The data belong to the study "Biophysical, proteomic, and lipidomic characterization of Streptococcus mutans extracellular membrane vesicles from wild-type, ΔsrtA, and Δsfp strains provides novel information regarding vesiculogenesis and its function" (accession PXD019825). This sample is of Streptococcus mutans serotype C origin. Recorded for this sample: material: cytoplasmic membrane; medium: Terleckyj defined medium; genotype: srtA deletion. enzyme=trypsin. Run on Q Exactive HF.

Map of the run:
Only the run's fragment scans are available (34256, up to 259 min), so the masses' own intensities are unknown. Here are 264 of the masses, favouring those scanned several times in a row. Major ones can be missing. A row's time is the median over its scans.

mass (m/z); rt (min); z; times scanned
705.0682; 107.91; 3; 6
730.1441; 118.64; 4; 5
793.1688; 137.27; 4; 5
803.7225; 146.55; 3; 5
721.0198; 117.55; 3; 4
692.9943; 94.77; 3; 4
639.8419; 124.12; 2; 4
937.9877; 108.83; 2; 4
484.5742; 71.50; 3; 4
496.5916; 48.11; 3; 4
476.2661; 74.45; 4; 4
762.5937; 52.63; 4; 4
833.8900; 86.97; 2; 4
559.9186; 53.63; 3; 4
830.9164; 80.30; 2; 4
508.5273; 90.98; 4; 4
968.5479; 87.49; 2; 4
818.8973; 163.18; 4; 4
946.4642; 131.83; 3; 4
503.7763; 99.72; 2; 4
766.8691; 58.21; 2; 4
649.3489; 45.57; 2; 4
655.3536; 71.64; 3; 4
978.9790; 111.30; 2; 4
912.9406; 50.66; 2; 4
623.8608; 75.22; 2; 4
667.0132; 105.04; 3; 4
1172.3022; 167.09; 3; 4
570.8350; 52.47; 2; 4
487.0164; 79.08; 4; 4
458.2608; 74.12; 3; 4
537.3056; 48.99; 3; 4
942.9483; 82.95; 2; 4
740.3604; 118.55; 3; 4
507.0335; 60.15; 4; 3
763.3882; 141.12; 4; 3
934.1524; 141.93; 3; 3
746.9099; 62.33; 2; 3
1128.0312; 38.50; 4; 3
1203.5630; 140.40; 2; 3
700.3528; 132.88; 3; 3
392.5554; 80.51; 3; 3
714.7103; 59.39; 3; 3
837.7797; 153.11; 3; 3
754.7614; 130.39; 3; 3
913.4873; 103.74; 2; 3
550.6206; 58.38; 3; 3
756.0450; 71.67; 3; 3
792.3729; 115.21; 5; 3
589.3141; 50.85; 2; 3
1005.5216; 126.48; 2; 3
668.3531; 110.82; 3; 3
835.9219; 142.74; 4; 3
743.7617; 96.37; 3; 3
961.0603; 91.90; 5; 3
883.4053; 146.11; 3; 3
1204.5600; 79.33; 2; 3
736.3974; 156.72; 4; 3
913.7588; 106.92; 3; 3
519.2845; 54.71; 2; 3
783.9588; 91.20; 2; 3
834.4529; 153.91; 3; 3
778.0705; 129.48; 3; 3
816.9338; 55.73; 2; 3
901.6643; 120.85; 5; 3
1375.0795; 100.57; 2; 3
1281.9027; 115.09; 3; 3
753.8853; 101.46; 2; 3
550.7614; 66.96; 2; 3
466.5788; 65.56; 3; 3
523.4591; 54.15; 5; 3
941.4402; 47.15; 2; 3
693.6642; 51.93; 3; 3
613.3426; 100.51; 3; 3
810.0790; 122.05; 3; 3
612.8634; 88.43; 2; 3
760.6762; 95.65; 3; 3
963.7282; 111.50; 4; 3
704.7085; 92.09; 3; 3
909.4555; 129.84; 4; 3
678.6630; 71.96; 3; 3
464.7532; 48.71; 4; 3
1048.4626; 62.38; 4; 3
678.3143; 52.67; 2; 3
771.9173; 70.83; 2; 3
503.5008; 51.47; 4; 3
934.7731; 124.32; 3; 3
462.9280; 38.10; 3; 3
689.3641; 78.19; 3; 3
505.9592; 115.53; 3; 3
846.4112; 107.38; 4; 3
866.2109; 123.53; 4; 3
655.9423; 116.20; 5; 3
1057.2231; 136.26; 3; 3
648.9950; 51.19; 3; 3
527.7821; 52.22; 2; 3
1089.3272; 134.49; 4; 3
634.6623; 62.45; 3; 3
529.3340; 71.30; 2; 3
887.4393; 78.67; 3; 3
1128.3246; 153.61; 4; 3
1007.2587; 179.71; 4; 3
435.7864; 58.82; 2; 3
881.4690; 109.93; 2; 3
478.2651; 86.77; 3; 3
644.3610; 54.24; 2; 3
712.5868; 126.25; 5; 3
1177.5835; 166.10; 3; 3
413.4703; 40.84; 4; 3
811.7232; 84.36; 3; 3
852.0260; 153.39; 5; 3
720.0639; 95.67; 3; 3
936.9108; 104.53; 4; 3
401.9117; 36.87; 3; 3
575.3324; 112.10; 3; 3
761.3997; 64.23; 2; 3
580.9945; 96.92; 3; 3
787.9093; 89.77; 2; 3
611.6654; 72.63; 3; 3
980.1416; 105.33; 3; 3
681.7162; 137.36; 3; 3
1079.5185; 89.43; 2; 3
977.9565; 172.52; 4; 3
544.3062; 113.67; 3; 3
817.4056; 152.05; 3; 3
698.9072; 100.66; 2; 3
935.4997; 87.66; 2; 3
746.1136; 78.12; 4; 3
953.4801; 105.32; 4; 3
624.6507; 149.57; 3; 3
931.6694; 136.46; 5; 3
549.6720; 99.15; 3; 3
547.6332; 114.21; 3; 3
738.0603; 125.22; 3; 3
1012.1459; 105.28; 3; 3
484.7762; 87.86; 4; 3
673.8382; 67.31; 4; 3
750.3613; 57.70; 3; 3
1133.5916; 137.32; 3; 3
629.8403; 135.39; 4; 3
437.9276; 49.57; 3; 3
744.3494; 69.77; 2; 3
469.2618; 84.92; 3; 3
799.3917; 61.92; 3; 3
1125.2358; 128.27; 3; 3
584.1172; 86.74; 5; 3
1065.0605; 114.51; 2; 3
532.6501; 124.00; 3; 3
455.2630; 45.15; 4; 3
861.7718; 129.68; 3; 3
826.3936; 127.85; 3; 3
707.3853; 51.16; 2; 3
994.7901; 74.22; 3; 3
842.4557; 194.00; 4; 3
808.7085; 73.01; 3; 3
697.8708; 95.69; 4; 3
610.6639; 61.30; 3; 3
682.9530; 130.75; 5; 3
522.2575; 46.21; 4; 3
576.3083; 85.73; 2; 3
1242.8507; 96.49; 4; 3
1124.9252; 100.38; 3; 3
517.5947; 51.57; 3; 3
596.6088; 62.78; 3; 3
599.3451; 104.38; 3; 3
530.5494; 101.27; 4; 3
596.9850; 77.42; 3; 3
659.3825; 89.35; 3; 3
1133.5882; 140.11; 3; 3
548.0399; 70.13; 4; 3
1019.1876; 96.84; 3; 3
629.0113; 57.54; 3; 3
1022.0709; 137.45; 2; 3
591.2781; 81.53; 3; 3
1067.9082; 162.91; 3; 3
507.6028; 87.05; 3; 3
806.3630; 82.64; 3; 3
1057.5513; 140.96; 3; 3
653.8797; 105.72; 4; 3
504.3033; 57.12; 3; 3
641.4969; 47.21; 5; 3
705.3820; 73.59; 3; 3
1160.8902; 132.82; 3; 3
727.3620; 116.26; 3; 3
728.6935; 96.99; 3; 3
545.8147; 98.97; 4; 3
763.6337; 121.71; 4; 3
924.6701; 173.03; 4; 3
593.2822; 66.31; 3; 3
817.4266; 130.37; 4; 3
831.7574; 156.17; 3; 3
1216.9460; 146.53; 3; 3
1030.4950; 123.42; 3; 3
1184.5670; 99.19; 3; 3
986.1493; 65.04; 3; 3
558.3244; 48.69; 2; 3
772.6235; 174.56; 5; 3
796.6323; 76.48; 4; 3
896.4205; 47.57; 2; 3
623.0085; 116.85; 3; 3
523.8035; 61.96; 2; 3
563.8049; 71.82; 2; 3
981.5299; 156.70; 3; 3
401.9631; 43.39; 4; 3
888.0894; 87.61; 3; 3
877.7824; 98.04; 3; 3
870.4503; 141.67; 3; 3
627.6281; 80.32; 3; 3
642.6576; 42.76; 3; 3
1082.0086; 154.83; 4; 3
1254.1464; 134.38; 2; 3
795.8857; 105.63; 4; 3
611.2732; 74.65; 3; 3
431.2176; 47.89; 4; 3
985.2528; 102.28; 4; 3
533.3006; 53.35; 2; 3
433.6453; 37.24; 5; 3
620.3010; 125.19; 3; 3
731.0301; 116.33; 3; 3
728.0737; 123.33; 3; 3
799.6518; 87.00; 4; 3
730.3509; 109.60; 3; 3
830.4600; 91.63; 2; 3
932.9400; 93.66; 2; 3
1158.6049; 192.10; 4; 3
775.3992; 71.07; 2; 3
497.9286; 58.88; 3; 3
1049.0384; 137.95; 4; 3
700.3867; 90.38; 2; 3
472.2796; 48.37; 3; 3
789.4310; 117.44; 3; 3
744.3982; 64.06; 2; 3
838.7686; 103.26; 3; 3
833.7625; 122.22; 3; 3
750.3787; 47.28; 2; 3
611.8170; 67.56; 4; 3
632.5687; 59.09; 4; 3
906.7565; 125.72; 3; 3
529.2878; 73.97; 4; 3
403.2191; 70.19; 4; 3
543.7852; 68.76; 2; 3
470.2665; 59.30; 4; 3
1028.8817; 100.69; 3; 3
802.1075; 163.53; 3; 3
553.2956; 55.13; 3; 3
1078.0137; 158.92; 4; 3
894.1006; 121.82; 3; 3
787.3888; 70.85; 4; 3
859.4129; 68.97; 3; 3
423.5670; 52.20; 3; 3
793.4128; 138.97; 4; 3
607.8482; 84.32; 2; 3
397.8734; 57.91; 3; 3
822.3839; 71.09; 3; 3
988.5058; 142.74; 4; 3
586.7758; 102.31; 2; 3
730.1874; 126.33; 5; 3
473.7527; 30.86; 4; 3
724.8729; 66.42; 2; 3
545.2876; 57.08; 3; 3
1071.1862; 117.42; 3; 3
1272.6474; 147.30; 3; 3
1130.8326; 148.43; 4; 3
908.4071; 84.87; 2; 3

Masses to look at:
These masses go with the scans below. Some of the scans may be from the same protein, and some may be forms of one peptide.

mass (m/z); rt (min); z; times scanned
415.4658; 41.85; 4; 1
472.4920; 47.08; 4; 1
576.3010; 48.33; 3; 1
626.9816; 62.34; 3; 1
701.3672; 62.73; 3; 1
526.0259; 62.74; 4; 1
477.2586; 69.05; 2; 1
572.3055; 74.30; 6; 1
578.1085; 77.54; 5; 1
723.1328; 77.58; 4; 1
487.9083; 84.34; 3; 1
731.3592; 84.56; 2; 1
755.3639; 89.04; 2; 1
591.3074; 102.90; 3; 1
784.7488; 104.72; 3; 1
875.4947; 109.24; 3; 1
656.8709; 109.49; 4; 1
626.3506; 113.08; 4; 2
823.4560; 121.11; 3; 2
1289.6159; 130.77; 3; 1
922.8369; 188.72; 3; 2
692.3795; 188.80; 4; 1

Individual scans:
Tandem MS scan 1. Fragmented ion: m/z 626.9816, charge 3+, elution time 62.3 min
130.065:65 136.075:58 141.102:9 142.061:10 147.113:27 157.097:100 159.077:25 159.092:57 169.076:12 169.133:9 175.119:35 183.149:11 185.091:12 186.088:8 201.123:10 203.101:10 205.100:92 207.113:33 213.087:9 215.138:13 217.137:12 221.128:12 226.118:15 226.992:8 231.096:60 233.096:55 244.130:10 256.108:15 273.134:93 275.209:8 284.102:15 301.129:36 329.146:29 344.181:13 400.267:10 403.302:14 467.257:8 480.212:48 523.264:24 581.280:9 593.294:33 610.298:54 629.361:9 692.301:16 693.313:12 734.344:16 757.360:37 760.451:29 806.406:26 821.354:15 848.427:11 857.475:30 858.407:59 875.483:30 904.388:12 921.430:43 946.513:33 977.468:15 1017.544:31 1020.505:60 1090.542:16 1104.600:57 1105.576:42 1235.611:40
Call: NWTEIMSAADIEDKKK (prob. 99%)
From: Chorismate synthase (aroC, Q8DUW1)
Assignments: 147.11 -> y1, 275.21 -> y2, 403.30 -> y3, 760.45 -> y6, 875.48 -> y7, 946.51 -> y8, 1017.54 -> y9, 1104.60 -> y10, 1235.61 -> y11, 301.13 -> b2, 629.36 -> y5-H2O, 857.48 -> y7-H2O, 284.10 -> b2-NH3, 858.41 -> b15-NH3²⁺, 273.13 -> a2, 344.18 -> internal TEI, 159.09 -> imm(W)

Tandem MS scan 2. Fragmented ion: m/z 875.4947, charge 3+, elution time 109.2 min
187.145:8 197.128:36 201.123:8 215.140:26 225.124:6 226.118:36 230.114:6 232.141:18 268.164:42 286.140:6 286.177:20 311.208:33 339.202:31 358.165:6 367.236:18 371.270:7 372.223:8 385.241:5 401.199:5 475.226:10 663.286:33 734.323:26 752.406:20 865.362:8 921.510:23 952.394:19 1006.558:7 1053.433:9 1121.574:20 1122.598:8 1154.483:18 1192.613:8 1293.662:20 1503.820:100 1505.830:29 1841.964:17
Call: LTAIVEGVPAGLPLTADYINAELKR (prob. 90%)
From: a variant or close relative of Chorismate synthase (aroC, Q8DUW1)
Assignments: 1006.56 -> y8, 1121.57 -> y9, 1192.61 -> y10, 1293.66 -> y11, 1503.82 -> y13, 752.41 -> y13²⁺, 1841.96 -> y17, 921.51 -> y17²⁺, 215.14 -> b2, 286.18 -> b3, 197.13 -> b2-H2O, 268.16 -> b3-H2O, 187.15 -> a2, 226.12 -> internal PAG, 339.20 -> internal PAGL, 385.24 -> internal TAIV, 401.20 -> internal LTAD

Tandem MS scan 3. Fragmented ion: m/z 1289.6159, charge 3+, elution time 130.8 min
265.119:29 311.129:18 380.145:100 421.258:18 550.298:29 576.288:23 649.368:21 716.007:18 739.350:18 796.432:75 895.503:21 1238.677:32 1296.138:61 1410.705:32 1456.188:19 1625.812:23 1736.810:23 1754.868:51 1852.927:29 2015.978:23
Call: TYDFSAGDVGYVPNVAGHYVQNTGDETLVFVEVFR with an M+1 precursor (prob. 90%)
From: Oxalate decarboxylase family bicupin (IGS65_008370, A0AAX1K1N7)
Assignments: 421.26 -> y3, 550.30 -> y4, 649.37 -> y5, 796.43 -> y6, 895.50 -> y7, 1238.68 -> y10, 1410.71 -> y12, 1625.81 -> y14, 1852.93 -> y16, 2015.98 -> y17, 1296.14 -> y23²⁺, 265.12 -> b2, 380.15 -> b3, 576.29 -> internal PNVAGH

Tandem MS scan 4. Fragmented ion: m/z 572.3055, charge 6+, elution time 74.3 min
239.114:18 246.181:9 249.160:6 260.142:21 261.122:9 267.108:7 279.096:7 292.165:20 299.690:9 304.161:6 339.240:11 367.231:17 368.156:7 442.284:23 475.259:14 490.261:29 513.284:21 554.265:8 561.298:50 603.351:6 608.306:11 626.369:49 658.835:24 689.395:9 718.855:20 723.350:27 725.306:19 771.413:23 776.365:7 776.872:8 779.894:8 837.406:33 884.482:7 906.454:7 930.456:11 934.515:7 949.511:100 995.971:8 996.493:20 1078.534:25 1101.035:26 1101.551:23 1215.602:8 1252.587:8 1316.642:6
Call: GVMKPIPTLYKPLMSVDIETHEPYKASVER (prob. 99%)
From: Chorismate synthase (aroC, Q8DUW1)
Assignments: 304.16 -> y2, 490.26 -> y4, 561.30 -> y5, 689.40 -> y6, 949.51 -> y8, 475.26 -> y8²⁺, 1078.53 -> y9, 1215.60 -> y10, 608.31 -> y10²⁺, 1316.64 -> y11, 658.84 -> y11²⁺, 723.35 -> y12²⁺, 779.89 -> y13²⁺, 837.41 -> y14²⁺, 930.46 -> y16²⁺, 995.97 -> y17²⁺, 1101.04 -> y19²⁺, 513.28 -> b5, 626.37 -> b6, 260.14 -> a3, 239.11 -> internal TH, 261.12 -> internal PY, 267.11 -> internal HE, 292.17 -> internal YK, 339.24 -> internal KPI, 368.16 -> internal ETH, 603.35 -> internal PTLYK

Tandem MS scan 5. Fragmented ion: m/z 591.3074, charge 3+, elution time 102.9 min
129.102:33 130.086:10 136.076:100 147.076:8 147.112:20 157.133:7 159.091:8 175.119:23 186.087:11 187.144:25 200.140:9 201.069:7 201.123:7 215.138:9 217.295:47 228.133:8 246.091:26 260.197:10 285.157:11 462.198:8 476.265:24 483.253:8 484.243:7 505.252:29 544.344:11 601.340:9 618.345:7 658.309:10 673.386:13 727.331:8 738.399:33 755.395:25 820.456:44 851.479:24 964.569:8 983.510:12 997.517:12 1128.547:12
Call: SSSATIELYFENGLLK (prob. 90%)
From: DUF3862 domain-containing protein (SMU_1196c, Q8DTX1)
Assignments: 147.11 -> y1, 260.20 -> y2, 187.14 -> y3²⁺, 544.34 -> y5, 673.39 -> y6, 820.46 -> y7, 983.51 -> y8, 129.10 -> y1-H2O, 130.09 -> y1-NH3, 483.25 -> y8-H2O²⁺, 658.31 -> b7-H2O, 147.08 -> a2, 285.16 -> internal NGL, 136.08 -> imm(Y)
Further peaks fit a co-eluting peptide: KSDMPVEAIDYFLLHQANIR/4 at m/z 590.81, with 175.12 -> y1, 462.20 -> b4, 601.34 -> y5, 738.40 -> y6, 851.48 -> y7, 964.57 -> y8

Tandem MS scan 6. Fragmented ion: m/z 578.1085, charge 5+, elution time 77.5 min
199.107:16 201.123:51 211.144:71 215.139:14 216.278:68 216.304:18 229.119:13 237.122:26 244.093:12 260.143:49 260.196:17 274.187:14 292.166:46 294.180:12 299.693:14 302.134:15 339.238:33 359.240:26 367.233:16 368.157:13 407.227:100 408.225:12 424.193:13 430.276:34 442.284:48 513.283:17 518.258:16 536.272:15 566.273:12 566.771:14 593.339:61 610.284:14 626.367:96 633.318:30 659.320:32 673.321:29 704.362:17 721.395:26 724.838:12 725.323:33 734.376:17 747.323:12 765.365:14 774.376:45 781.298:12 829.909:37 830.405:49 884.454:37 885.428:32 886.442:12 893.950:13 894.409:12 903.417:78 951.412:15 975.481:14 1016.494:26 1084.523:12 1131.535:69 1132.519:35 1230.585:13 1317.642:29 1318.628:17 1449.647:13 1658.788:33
Against scan 4, the neutral mass is about 542.28 Da lighter. Recurring here: scan 4's b5 and b6. Shifted by that mass, divided by the ion's charge: that scan's y8 to 407.23 (y3 here), y10 to 673.32 (y5 here), y11 to 774.38 (y6 here), y14²⁺ to 566.27 (y9²⁺ here), y16²⁺ to 659.32 (y11²⁺ here).
Call: GVMKPIPTLYKPLMSVDIETHEPYK (prob. 99%)
From: Chorismate synthase (aroC, Q8DUW1)
Assignments: 407.23 -> y3, 536.27 -> y4, 673.32 -> y5, 774.38 -> y6, 903.42 -> y7, 1016.49 -> y8, 1131.54 -> y9, 566.27 -> y9²⁺, 1230.59 -> y10, 1317.64 -> y11, 659.32 -> y11²⁺, 724.84 -> y12²⁺, 1658.79 -> y14, 829.91 -> y14²⁺, 893.95 -> y15²⁺, 975.48 -> y16²⁺, 513.28 -> b5, 626.37 -> b6, 292.17 -> y2-H2O, 518.26 -> y4-H2O, 885.43 -> y7-H2O, 260.14 -> a3, 199.11 -> internal PT, 201.12 -> internal DI-CO, 211.14 -> internal PI, 215.14 -> internal TL, 229.12 -> internal DI, 302.13 -> internal SVD, 339.24 -> internal KPI, 368.16 -> internal ETH, 566.77 -> y9²⁺+i, 830.41 -> y14²⁺+i

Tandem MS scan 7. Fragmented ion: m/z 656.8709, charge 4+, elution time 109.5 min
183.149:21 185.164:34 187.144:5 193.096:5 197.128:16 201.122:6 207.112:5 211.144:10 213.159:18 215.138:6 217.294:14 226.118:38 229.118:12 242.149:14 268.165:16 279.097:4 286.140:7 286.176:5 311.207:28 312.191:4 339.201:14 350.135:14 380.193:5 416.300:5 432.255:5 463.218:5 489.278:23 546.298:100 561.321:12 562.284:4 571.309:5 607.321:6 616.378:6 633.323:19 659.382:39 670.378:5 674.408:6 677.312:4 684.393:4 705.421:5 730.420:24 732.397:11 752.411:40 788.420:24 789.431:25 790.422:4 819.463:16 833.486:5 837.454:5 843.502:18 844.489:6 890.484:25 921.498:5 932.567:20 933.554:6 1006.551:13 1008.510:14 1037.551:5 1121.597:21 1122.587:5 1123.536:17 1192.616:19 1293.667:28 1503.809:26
Same neutral mass as scan 2, at another charge and at about the same time. Recurring here: that scan's b3, y8, y9, y10, y11, y13, y13²⁺ and y17²⁺.
Call: LTAIVEGVPAGLPLTADYINAELKR (prob. 99%)
From: a variant or close relative of Chorismate synthase (aroC, Q8DUW1)
Assignments: 416.30 -> y3, 616.38 -> y5, 730.42 -> y6, 843.50 -> y7, 1006.55 -> y8, 1121.60 -> y9, 1192.62 -> y10, 1293.67 -> y11, 1503.81 -> y13, 752.41 -> y13²⁺, 837.45 -> y15²⁺, 921.50 -> y17²⁺, 215.14 -> b2, 286.18 -> b3, 684.39 -> b7, 197.13 -> b2-H2O, 268.17 -> b3-H2O, 933.55 -> b10-H2O, 187.14 -> a2, 226.12 -> internal PAG, 242.15 -> internal AGL, 286.14 -> internal VEG, 312.19 -> internal PLT, 339.20 -> internal PAGL, 350.14 -> internal ADY, 463.22 -> internal ADYI

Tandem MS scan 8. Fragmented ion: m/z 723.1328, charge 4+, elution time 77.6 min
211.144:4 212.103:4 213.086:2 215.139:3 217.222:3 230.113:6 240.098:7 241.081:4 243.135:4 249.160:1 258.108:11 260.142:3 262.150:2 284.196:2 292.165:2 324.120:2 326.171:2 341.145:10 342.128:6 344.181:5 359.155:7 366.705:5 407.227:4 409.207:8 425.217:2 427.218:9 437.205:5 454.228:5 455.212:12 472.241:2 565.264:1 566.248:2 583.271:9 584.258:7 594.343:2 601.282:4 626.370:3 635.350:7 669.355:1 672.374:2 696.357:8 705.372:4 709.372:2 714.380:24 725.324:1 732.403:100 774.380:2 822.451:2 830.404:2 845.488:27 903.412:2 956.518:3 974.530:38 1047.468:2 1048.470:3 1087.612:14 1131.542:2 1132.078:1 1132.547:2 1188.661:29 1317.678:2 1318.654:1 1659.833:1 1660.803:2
Call: GVMKPIPTLYKPLMSVDIETHEPYK with an M+3 precursor (prob. 60%)
From: Chorismate synthase (aroC, Q8DUW1), if the peptide is right
Assignments: 407.23 -> y3, 774.38 -> y6, 903.41 -> y7, 1131.54 -> y9, 626.37 -> b6, 292.17 -> y2-H2O, 260.14 -> a3, 1132.55 -> y9+i

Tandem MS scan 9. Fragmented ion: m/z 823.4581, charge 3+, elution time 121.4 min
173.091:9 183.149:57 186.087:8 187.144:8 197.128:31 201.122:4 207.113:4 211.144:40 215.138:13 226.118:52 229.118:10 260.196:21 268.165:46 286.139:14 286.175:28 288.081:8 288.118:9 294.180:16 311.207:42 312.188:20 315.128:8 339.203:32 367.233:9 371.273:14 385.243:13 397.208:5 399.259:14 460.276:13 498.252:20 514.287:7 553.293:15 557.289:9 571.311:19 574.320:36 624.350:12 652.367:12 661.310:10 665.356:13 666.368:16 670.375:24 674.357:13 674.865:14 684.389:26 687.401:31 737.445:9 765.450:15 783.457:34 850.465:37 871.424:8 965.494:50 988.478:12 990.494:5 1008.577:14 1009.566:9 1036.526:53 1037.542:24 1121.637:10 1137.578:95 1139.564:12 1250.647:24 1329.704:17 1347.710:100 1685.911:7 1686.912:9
Against scan 7, this peptide measures about 156.10 Da lighter. Recurring here: that scan's b2, b3 and b7. Moved by the same mass: scan 7's y3 to 260.20 (y2 here), y5 to 460.28 (y4 here), y6 to 574.32 (y5 here), y7 to 687.40 (y6 here), y8 to 850.47 (y7 here).
Call: LTAIVEGVPAGLPLTADYINAELK (prob. 99%)
From: a variant or close relative of Chorismate synthase (aroC, Q8DUW1)
Assignments: 260.20 -> y2, 460.28 -> y4, 574.32 -> y5, 687.40 -> y6, 850.47 -> y7, 965.49 -> y8, 1036.53 -> y9, 1137.58 -> y10, 1250.65 -> y11, 1347.71 -> y12, 674.36 -> y12²⁺, 1685.91 -> y16, 215.14 -> b2, 286.18 -> b3, 399.26 -> b4, 684.39 -> b7, 783.46 -> b8, 1008.58 -> b11, 557.29 -> y5-NH3, 670.38 -> y6-NH3, 1329.70 -> y12-H2O, 665.36 -> y12-H2O²⁺, 197.13 -> b2-H2O, 268.17 -> b3-H2O, 765.45 -> b8-H2O, 187.14 -> a2, 173.09 -> internal TA, 183.15 -> internal LP-CO, 186.09 -> internal NA, 201.12 -> internal VE-CO, 211.14 -> internal LP, 226.12 -> internal PAG, 229.12 -> internal VE, 286.14 -> internal VEG, 288.12 -> internal TAD, 315.13 -> internal NAE, 339.20 -> internal PAGL, 385.24 -> internal TAIV, 498.25 -> internal PLTAD, 674.87 -> y12²⁺+i, 1686.91 -> y16+i

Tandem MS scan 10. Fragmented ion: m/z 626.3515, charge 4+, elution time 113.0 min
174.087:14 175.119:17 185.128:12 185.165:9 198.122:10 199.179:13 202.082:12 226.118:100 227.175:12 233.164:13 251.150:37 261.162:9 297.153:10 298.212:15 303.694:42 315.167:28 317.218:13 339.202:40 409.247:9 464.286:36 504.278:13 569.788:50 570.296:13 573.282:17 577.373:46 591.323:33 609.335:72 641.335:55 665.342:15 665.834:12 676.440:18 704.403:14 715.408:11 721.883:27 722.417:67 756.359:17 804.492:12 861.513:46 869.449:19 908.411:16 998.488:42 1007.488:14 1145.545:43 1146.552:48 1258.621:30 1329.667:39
Call: IHTSVAIPQIIALFELDHSIER (prob. 99%)
From: Ascorbate-specific PTS system EIIA component (rmpA, Q93DA9)
Assignments: 175.12 -> y1, 504.28 -> y4, 641.34 -> y5, 756.36 -> y6, 869.45 -> y7, 998.49 -> y8, 1145.55 -> y9, 573.28 -> y9²⁺, 1329.67 -> y11, 665.34 -> y11²⁺, 721.88 -> y12²⁺, 251.15 -> b2, 609.34 -> b6, 722.42 -> b7, 591.32 -> b6-H2O, 704.40 -> b7-H2O, 185.13 -> internal AI, 198.12 -> internal PQ-CO, 199.18 -> internal II-CO, 226.12 -> internal PQ, 227.18 -> internal II, 233.16 -> internal LF-CO, 261.16 -> internal LF, 298.21 -> internal IIA, 339.20 -> internal IPQ, 1146.55 -> y9+i

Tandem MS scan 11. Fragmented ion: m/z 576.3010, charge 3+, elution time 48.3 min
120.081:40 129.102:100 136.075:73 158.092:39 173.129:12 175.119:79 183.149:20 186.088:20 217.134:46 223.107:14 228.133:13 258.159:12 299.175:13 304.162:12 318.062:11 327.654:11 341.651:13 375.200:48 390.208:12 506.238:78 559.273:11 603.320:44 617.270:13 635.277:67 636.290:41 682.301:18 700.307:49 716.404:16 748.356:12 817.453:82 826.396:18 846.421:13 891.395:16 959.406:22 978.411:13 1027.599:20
Call: HGLTM(+15.99)GSPITLNVTNR (prob. 90%)
From: Chorismate synthase (aroC, Q8DUW1)
Assignments: 175.12 -> y1, 390.21 -> y3, 603.32 -> y5, 716.40 -> y6, 817.45 -> y7, 1027.60 -> y9, 700.31 -> b7, 158.09 -> y1-NH3, 682.30 -> b7-H2O, 341.65 -> b7-H2O²⁺
Further peaks fit a co-eluting peptide: GGIMHSYSGSLEMAER/3 at m/z 575.59, with 228.13 -> b3, 304.16 -> y2, 375.20 -> y3, 506.24 -> y4, 635.28 -> y5

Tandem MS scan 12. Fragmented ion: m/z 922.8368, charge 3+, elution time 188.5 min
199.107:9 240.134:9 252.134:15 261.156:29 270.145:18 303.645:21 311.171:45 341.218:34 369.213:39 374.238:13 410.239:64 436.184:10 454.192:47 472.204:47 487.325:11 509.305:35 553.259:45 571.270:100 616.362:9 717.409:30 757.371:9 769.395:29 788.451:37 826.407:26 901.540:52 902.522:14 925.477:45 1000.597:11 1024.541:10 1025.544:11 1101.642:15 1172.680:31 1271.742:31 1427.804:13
Call: SDPTAVPAAAVVMEGVVATVLATEILNK (prob. 90%)
From: Chorismate synthase (aroC, Q8DUW1)
Assignments: 261.16 -> y2, 374.24 -> y3, 487.33 -> y4, 616.36 -> y5, 717.41 -> y6, 788.45 -> y7, 901.54 -> y8, 1000.60 -> y9, 1101.64 -> y10, 1172.68 -> y11, 1271.74 -> y12, 472.20 -> b5, 571.27 -> b6, 454.19 -> b5-H2O, 553.26 -> b6-H2O, 199.11 -> internal PT, 240.13 -> internal PAA, 252.13 -> internal PTA-H2O, 270.15 -> internal PTA, 311.17 -> internal PAAA, 341.22 -> internal ILN, 369.21 -> internal PTAV, 410.24 -> internal PAAAV, 509.31 -> internal PAAAVV

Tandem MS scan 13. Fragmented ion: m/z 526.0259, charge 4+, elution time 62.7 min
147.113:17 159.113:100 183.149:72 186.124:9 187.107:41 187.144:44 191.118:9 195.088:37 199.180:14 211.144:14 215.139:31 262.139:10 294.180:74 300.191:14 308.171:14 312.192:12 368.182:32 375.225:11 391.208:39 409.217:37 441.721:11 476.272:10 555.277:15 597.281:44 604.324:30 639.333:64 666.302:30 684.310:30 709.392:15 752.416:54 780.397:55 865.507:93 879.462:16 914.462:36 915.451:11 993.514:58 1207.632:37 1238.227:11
Call: HGLTMGSPITLNVTNRDFK (prob. 99%)
From: Chorismate synthase (aroC, Q8DUW1)
Assignments: 147.11 -> y1, 294.18 -> y2, 780.40 -> y6, 879.46 -> y7, 993.51 -> y8, 1207.63 -> y10, 604.32 -> y10²⁺, 709.39 -> y12²⁺, 195.09 -> b2, 308.17 -> b3, 409.22 -> b4, 597.28 -> b6, 684.31 -> b7, 391.21 -> b4-H2O, 666.30 -> b7-H2O, 183.15 -> internal PI-CO, 187.14 -> internal LT-CO, 211.14 -> internal PI, 215.14 -> internal LT, 312.19 -> internal PIT
Further peaks fit a co-eluting peptide: SVLLYTLDK/2 at m/z 526.31, with 187.11 -> b2, 262.14 -> y2, 300.19 -> b3, 375.23 -> y3, 476.27 -> y4, 639.33 -> y5, 752.42 -> y6

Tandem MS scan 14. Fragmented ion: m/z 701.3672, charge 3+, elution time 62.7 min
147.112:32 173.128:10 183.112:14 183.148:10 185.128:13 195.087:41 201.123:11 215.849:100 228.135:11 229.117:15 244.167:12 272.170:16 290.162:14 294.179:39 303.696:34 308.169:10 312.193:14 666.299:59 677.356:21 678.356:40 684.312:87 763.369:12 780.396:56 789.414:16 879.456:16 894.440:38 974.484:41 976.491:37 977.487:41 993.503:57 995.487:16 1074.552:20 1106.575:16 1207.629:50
Call: HGLTMGSPITLNVTNRDFK with an M+1 precursor (prob. 99%)
From: Chorismate synthase (aroC, Q8DUW1)
Assignments: 147.11 -> y1, 294.18 -> y2, 780.40 -> y6, 879.46 -> y7, 993.50 -> y8, 1106.58 -> y9, 1207.63 -> y10, 195.09 -> b2, 308.17 -> b3, 684.31 -> b7, 894.44 -> b9, 995.49 -> b10, 763.37 -> y6-NH3, 976.49 -> y8-NH3, 290.16 -> b3-H2O, 666.30 -> b7-H2O, 977.49 -> b10-H2O, 173.13 -> internal VT-CO, 183.11 -> internal VT-H2O, 201.12 -> internal VT, 228.14 -> internal LN

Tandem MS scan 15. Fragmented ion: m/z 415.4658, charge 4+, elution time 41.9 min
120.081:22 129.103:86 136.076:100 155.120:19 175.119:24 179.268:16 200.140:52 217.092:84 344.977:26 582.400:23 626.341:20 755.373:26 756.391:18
Call: MNLAQAFKENHSIR (prob. 60%)
From: Ascorbate-specific PTS system EIIA component (rmpA, Q93DA9), if the peptide is right
Assignments: 175.12 -> y1, 626.34 -> y5, 755.37 -> y6, 120.08 -> imm(F)

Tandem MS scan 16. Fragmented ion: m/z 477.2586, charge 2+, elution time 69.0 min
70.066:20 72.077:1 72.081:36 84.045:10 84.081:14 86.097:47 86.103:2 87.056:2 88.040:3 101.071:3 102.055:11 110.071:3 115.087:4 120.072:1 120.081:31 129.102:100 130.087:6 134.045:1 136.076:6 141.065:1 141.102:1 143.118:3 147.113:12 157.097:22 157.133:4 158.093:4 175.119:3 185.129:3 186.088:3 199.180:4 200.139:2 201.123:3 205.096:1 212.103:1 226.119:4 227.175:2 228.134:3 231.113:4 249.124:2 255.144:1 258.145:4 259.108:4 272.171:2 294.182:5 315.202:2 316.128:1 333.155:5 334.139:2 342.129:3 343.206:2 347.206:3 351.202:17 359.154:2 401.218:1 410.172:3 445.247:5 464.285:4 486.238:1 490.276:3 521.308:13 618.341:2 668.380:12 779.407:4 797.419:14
Call: GVEFGLGFK (prob. 99%)
From: Chorismate synthase (aroC, Q8DUW1)
Assignments: 147.11 -> y1, 294.18 -> y2, 351.20 -> y3, 464.29 -> y4, 521.31 -> y5, 668.38 -> y6, 797.42 -> y7, 157.10 -> b2, 130.09 -> y1-NH3, 779.41 -> y7-H2O, 129.10 -> a2, 258.15 -> a3, 205.10 -> internal FG, 228.13 -> internal GLG, 316.13 -> internal EFG-H2O, 334.14 -> internal EFG, 72.08 -> imm(V), 84.05 -> imm(E-H2O), 84.08 -> imm(K-NH3), 86.10 -> imm(L/I), 102.06 -> imm(E), 120.08 -> imm(F)

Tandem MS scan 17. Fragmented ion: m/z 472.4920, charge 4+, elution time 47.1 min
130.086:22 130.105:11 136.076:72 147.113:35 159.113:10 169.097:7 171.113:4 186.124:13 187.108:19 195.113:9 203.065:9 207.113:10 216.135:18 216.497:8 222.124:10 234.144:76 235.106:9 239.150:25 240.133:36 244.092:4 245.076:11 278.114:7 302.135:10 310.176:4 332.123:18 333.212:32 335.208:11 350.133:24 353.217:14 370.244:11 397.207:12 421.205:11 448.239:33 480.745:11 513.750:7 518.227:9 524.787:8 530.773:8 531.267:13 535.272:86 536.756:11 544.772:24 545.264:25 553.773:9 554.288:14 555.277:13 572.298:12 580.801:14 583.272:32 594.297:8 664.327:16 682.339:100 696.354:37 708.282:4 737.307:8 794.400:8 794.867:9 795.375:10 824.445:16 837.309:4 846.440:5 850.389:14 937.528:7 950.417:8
Call: IGKEDYDELKIGESYK (prob. 98%)
From: DUF3862 domain-containing protein (SMU_1196c, Q8DTX1)
Assignments: 147.11 -> y1, 310.18 -> y2, 397.21 -> y3, 583.27 -> y5, 696.35 -> y6, 824.45 -> y7, 937.53 -> y8, 794.87 -> y13²⁺, 171.11 -> b2, 950.42 -> b8, 130.09 -> y1-NH3, 524.79 -> y9-H2O²⁺, 664.33 -> y11-NH3²⁺, 136.08 -> imm(Y), 795.38 -> y13²⁺+i
Further peaks fit a co-eluting peptide: QKLSDKYNEVFSDVSK/4 at m/z 472.49, with 234.14 -> y2, 333.21 -> y3, 370.24 -> b3, 448.24 -> y4, 535.27 -> y5, 682.34 -> y6

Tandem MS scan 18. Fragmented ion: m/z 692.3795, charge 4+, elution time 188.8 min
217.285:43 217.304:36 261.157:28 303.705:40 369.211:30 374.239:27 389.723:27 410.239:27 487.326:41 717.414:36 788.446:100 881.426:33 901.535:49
Same neutral mass as scan 12, at another charge and at about the same time. Recurring here: scan 12's y2, y3, y4, y6, y7 and y8.
Call: SDPTAVPAAAVVMEGVVATVLATEILNK (prob. 90%)
From: Chorismate synthase (aroC, Q8DUW1)
Assignments: 261.16 -> y2, 374.24 -> y3, 487.33 -> y4, 717.41 -> y6, 788.45 -> y7, 901.54 -> y8, 881.43 -> b10, 369.21 -> internal PTAV, 410.24 -> internal PAAAV

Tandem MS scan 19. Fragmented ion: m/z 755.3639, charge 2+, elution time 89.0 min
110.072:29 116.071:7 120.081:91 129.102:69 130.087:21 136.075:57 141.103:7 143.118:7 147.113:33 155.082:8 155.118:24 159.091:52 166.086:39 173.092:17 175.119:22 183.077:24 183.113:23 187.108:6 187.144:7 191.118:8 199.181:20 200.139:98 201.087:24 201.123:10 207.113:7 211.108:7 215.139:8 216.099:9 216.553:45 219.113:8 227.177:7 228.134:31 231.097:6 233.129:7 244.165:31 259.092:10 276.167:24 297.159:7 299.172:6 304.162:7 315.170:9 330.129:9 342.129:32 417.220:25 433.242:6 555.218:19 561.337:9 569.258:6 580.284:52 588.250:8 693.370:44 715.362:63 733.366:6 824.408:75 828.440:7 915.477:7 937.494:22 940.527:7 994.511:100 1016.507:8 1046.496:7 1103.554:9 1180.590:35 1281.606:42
Call: EAEWGLMLYGNAR (prob. 99%)
From: Oxalate decarboxylase family bicupin (IGS65_008370, A0AAX1K1N7)
Assignments: 175.12 -> y1, 417.22 -> y4, 580.28 -> y5, 693.37 -> y6, 824.41 -> y7, 937.49 -> y8, 994.51 -> y9, 1180.59 -> y10, 201.09 -> b2, 330.13 -> b3, 183.08 -> b2-H2O, 555.22 -> b5-H2O, 173.09 -> a2, 136.08 -> imm(Y), 159.09 -> imm(W)

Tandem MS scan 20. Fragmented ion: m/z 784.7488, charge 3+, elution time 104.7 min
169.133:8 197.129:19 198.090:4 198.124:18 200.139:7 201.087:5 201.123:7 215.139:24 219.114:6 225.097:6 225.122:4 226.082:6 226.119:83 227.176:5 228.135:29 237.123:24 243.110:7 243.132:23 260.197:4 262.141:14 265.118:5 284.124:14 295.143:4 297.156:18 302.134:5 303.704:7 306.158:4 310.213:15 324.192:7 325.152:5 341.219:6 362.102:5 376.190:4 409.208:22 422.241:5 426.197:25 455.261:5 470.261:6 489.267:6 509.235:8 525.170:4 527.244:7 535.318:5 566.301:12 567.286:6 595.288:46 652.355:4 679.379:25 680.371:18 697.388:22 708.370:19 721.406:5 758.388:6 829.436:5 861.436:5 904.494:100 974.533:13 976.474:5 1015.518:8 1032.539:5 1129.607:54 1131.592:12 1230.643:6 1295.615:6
Call: ELVQNLPQAETPQPVIWFDK (prob. 99%)
From: Oxalate decarboxylase family bicupin (IGS65_008370, A0AAX1K1N7)
Assignments: 262.14 -> y2, 409.21 -> y3, 595.29 -> y4, 708.37 -> y5, 904.49 -> y7, 1032.54 -> y8, 1129.61 -> y9, 1230.64 -> y10, 243.13 -> b2, 470.26 -> b4, 697.39 -> b6, 1015.52 -> y8-NH3, 225.12 -> b2-H2O, 324.19 -> b3-H2O, 566.30 -> b5-H2O, 567.29 -> b5-NH3, 679.38 -> b6-H2O, 680.37 -> b6-NH3, 215.14 -> a2, 169.13 -> internal PV-CO, 197.13 -> internal PV, 198.12 -> internal PQ-CO, 200.14 -> internal VQ-CO, 201.09 -> internal AE, 226.12 -> internal PQ, 228.14 -> internal VQ, 243.11 -> internal QN, 284.12 -> internal AET-H2O, 297.16 -> internal PQA, 302.13 -> internal AET, 310.21 -> internal PVI, 341.22 -> internal LVQ, 422.24 -> internal PQPV, 426.20 -> internal PQAE, 455.26 -> internal LVQN, 527.24 -> internal PQAET, 721.41 -> internal PQPVIW, 758.39 -> internal PVIWFD

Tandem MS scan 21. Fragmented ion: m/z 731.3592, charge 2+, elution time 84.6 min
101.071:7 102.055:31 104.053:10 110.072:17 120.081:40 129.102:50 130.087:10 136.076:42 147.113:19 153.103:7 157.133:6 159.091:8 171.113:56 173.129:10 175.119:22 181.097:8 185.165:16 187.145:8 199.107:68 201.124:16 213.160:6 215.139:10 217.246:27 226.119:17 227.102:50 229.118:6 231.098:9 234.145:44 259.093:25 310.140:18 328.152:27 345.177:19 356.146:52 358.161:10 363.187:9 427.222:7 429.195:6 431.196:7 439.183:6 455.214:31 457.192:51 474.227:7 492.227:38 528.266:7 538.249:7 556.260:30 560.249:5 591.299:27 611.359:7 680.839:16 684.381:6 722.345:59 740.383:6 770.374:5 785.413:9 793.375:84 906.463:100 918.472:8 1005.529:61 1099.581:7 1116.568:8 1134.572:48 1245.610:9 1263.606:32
Call: TPEEVLAMVEESK (prob. 99%)
From: Ascorbate-specific PTS system EIIA component (rmpA, Q93DA9)
Assignments: 147.11 -> y1, 234.15 -> y2, 363.19 -> y3, 492.23 -> y4, 591.30 -> y5, 722.35 -> y6, 793.38 -> y7, 906.46 -> y8, 1005.53 -> y9, 1134.57 -> y10, 1263.61 -> y11, 680.84 -> y12²⁺, 199.11 -> b2, 328.15 -> b3, 457.19 -> b4, 556.26 -> b5, 740.38 -> b7, 129.10 -> y1-H2O, 130.09 -> y1-NH3, 345.18 -> y3-H2O, 474.23 -> y4-H2O, 1116.57 -> y10-H2O, 1245.61 -> y11-H2O, 181.10 -> b2-H2O, 310.14 -> b3-H2O, 439.18 -> b4-H2O, 538.25 -> b5-H2O, 171.11 -> a2, 429.20 -> a4, 528.27 -> a5, 185.17 -> internal VL-CO, 201.12 -> internal EV-CO, 213.16 -> internal VL, 227.10 -> internal PE, 229.12 -> internal EV, 231.10 -> internal EE-CO, 259.09 -> internal EE, 356.15 -> internal PEE, 358.16 -> internal EEV, 431.20 -> internal AMVE, 455.21 -> internal PEEV, 102.06 -> imm(E), 104.05 -> imm(M)

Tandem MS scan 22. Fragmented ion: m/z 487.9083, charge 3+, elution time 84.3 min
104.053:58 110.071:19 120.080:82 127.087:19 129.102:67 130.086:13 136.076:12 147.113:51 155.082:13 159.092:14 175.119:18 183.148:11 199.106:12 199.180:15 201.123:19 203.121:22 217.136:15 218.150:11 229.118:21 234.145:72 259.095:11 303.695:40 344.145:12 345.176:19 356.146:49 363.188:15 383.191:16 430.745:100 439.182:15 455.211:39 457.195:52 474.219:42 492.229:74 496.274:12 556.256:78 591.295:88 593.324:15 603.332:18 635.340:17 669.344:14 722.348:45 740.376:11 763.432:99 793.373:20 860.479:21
Same neutral mass as scan 21, in a different charge state and at about the same time. Shared peaks include that scan's b7, y1, y2, y3, y4, y5, y6 and y7.
Call: TPEEVLAMVEESK (prob. 99%)
From: Ascorbate-specific PTS system EIIA component (rmpA, Q93DA9)
Assignments: 147.11 -> y1, 234.15 -> y2, 363.19 -> y3, 492.23 -> y4, 591.30 -> y5, 722.35 -> y6, 793.37 -> y7, 199.11 -> b2, 457.20 -> b4, 556.26 -> b5, 669.34 -> b6, 740.38 -> b7, 129.10 -> y1-H2O, 130.09 -> y1-NH3, 345.18 -> y3-H2O, 474.22 -> y4-H2O, 439.18 -> b4-H2O, 201.12 -> internal EV-CO, 229.12 -> internal EV, 356.15 -> internal PEE, 455.21 -> internal PEEV, 104.05 -> imm(M)

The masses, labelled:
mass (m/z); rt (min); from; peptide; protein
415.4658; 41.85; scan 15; MNLAQAFKENHSIR (uncertain); rmpA, if the peptide is right
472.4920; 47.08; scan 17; IGKEDYDELKIGESYK; DUF3862 domain-containing protein (Q8DTX1)
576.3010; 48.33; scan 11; HGLTM(+15.99)GSPITLNVTNR; aroC
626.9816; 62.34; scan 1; NWTEIMSAADIEDKKK; aroC
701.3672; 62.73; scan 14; HGLTMGSPITLNVTNRDFK with an M+1 precursor; aroC
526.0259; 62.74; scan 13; HGLTMGSPITLNVTNRDFK; aroC
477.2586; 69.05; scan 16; GVEFGLGFK; aroC
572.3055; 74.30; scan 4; GVMKPIPTLYKPLMSVDIETHEPYKASVER; aroC
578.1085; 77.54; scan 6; GVMKPIPTLYKPLMSVDIETHEPYK; aroC
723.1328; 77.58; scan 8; GVMKPIPTLYKPLMSVDIETHEPYK with an M+3 precursor (uncertain); aroC, if the peptide is right
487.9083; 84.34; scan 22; TPEEVLAMVEESK; rmpA
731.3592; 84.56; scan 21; TPEEVLAMVEESK; rmpA
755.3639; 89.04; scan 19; EAEWGLMLYGNAR; Oxalate decarboxylase family bicupin (A0AAX1K1N7)
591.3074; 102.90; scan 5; SSSATIELYFENGLLK; DUF3862 domain-containing protein (Q8DTX1)
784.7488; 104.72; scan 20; ELVQNLPQAETPQPVIWFDK; Oxalate decarboxylase family bicupin (A0AAX1K1N7)
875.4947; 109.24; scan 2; LTAIVEGVPAGLPLTADYINAELKR; a variant or close relative of aroC
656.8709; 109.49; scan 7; LTAIVEGVPAGLPLTADYINAELKR; a variant or close relative of aroC
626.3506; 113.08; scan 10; IHTSVAIPQIIALFELDHSIER; rmpA
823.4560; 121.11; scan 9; LTAIVEGVPAGLPLTADYINAELK; a variant or close relative of aroC
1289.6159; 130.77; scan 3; TYDFSAGDVGYVPNVAGHYVQNTGDETLVFVEVFR with an M+1 precursor; Oxalate decarboxylase family bicupin (A0AAX1K1N7)
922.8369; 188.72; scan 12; SDPTAVPAAAVVMEGVVATVLATEILNK; aroC
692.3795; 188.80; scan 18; SDPTAVPAAAVVMEGVVATVLATEILNK; aroC

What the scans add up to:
- Scans 1, 2, 4, 6, 7, 9, 11, 12, 13, 14, 16 and 18: 9 peptides of Chorismate synthase (aroC, Q8DUW1) or of its close relatives. Scan 8 may belong here too.
- Scans 3, 19 and 20: 3 peptides of Oxalate decarboxylase family bicupin (IGS65_008370, A0AAX1K1N7). These scans cover residues 100-112, 303-337 and 367-386 of its 394 residues.
- Scans 5 and 17: 2 peptides of DUF3862 domain-containing protein (SMU_1196c, Q8DTX1). These scans cover residues 133-148 and 183-198 of its 206 residues.
- Scans 10, 21 and 22: 2 peptides of Ascorbate-specific PTS system EIIA component (rmpA, Q93DA9). These scans cover residues 110-131 and 137-149 of its 161 residues. Scan 15 may belong here too.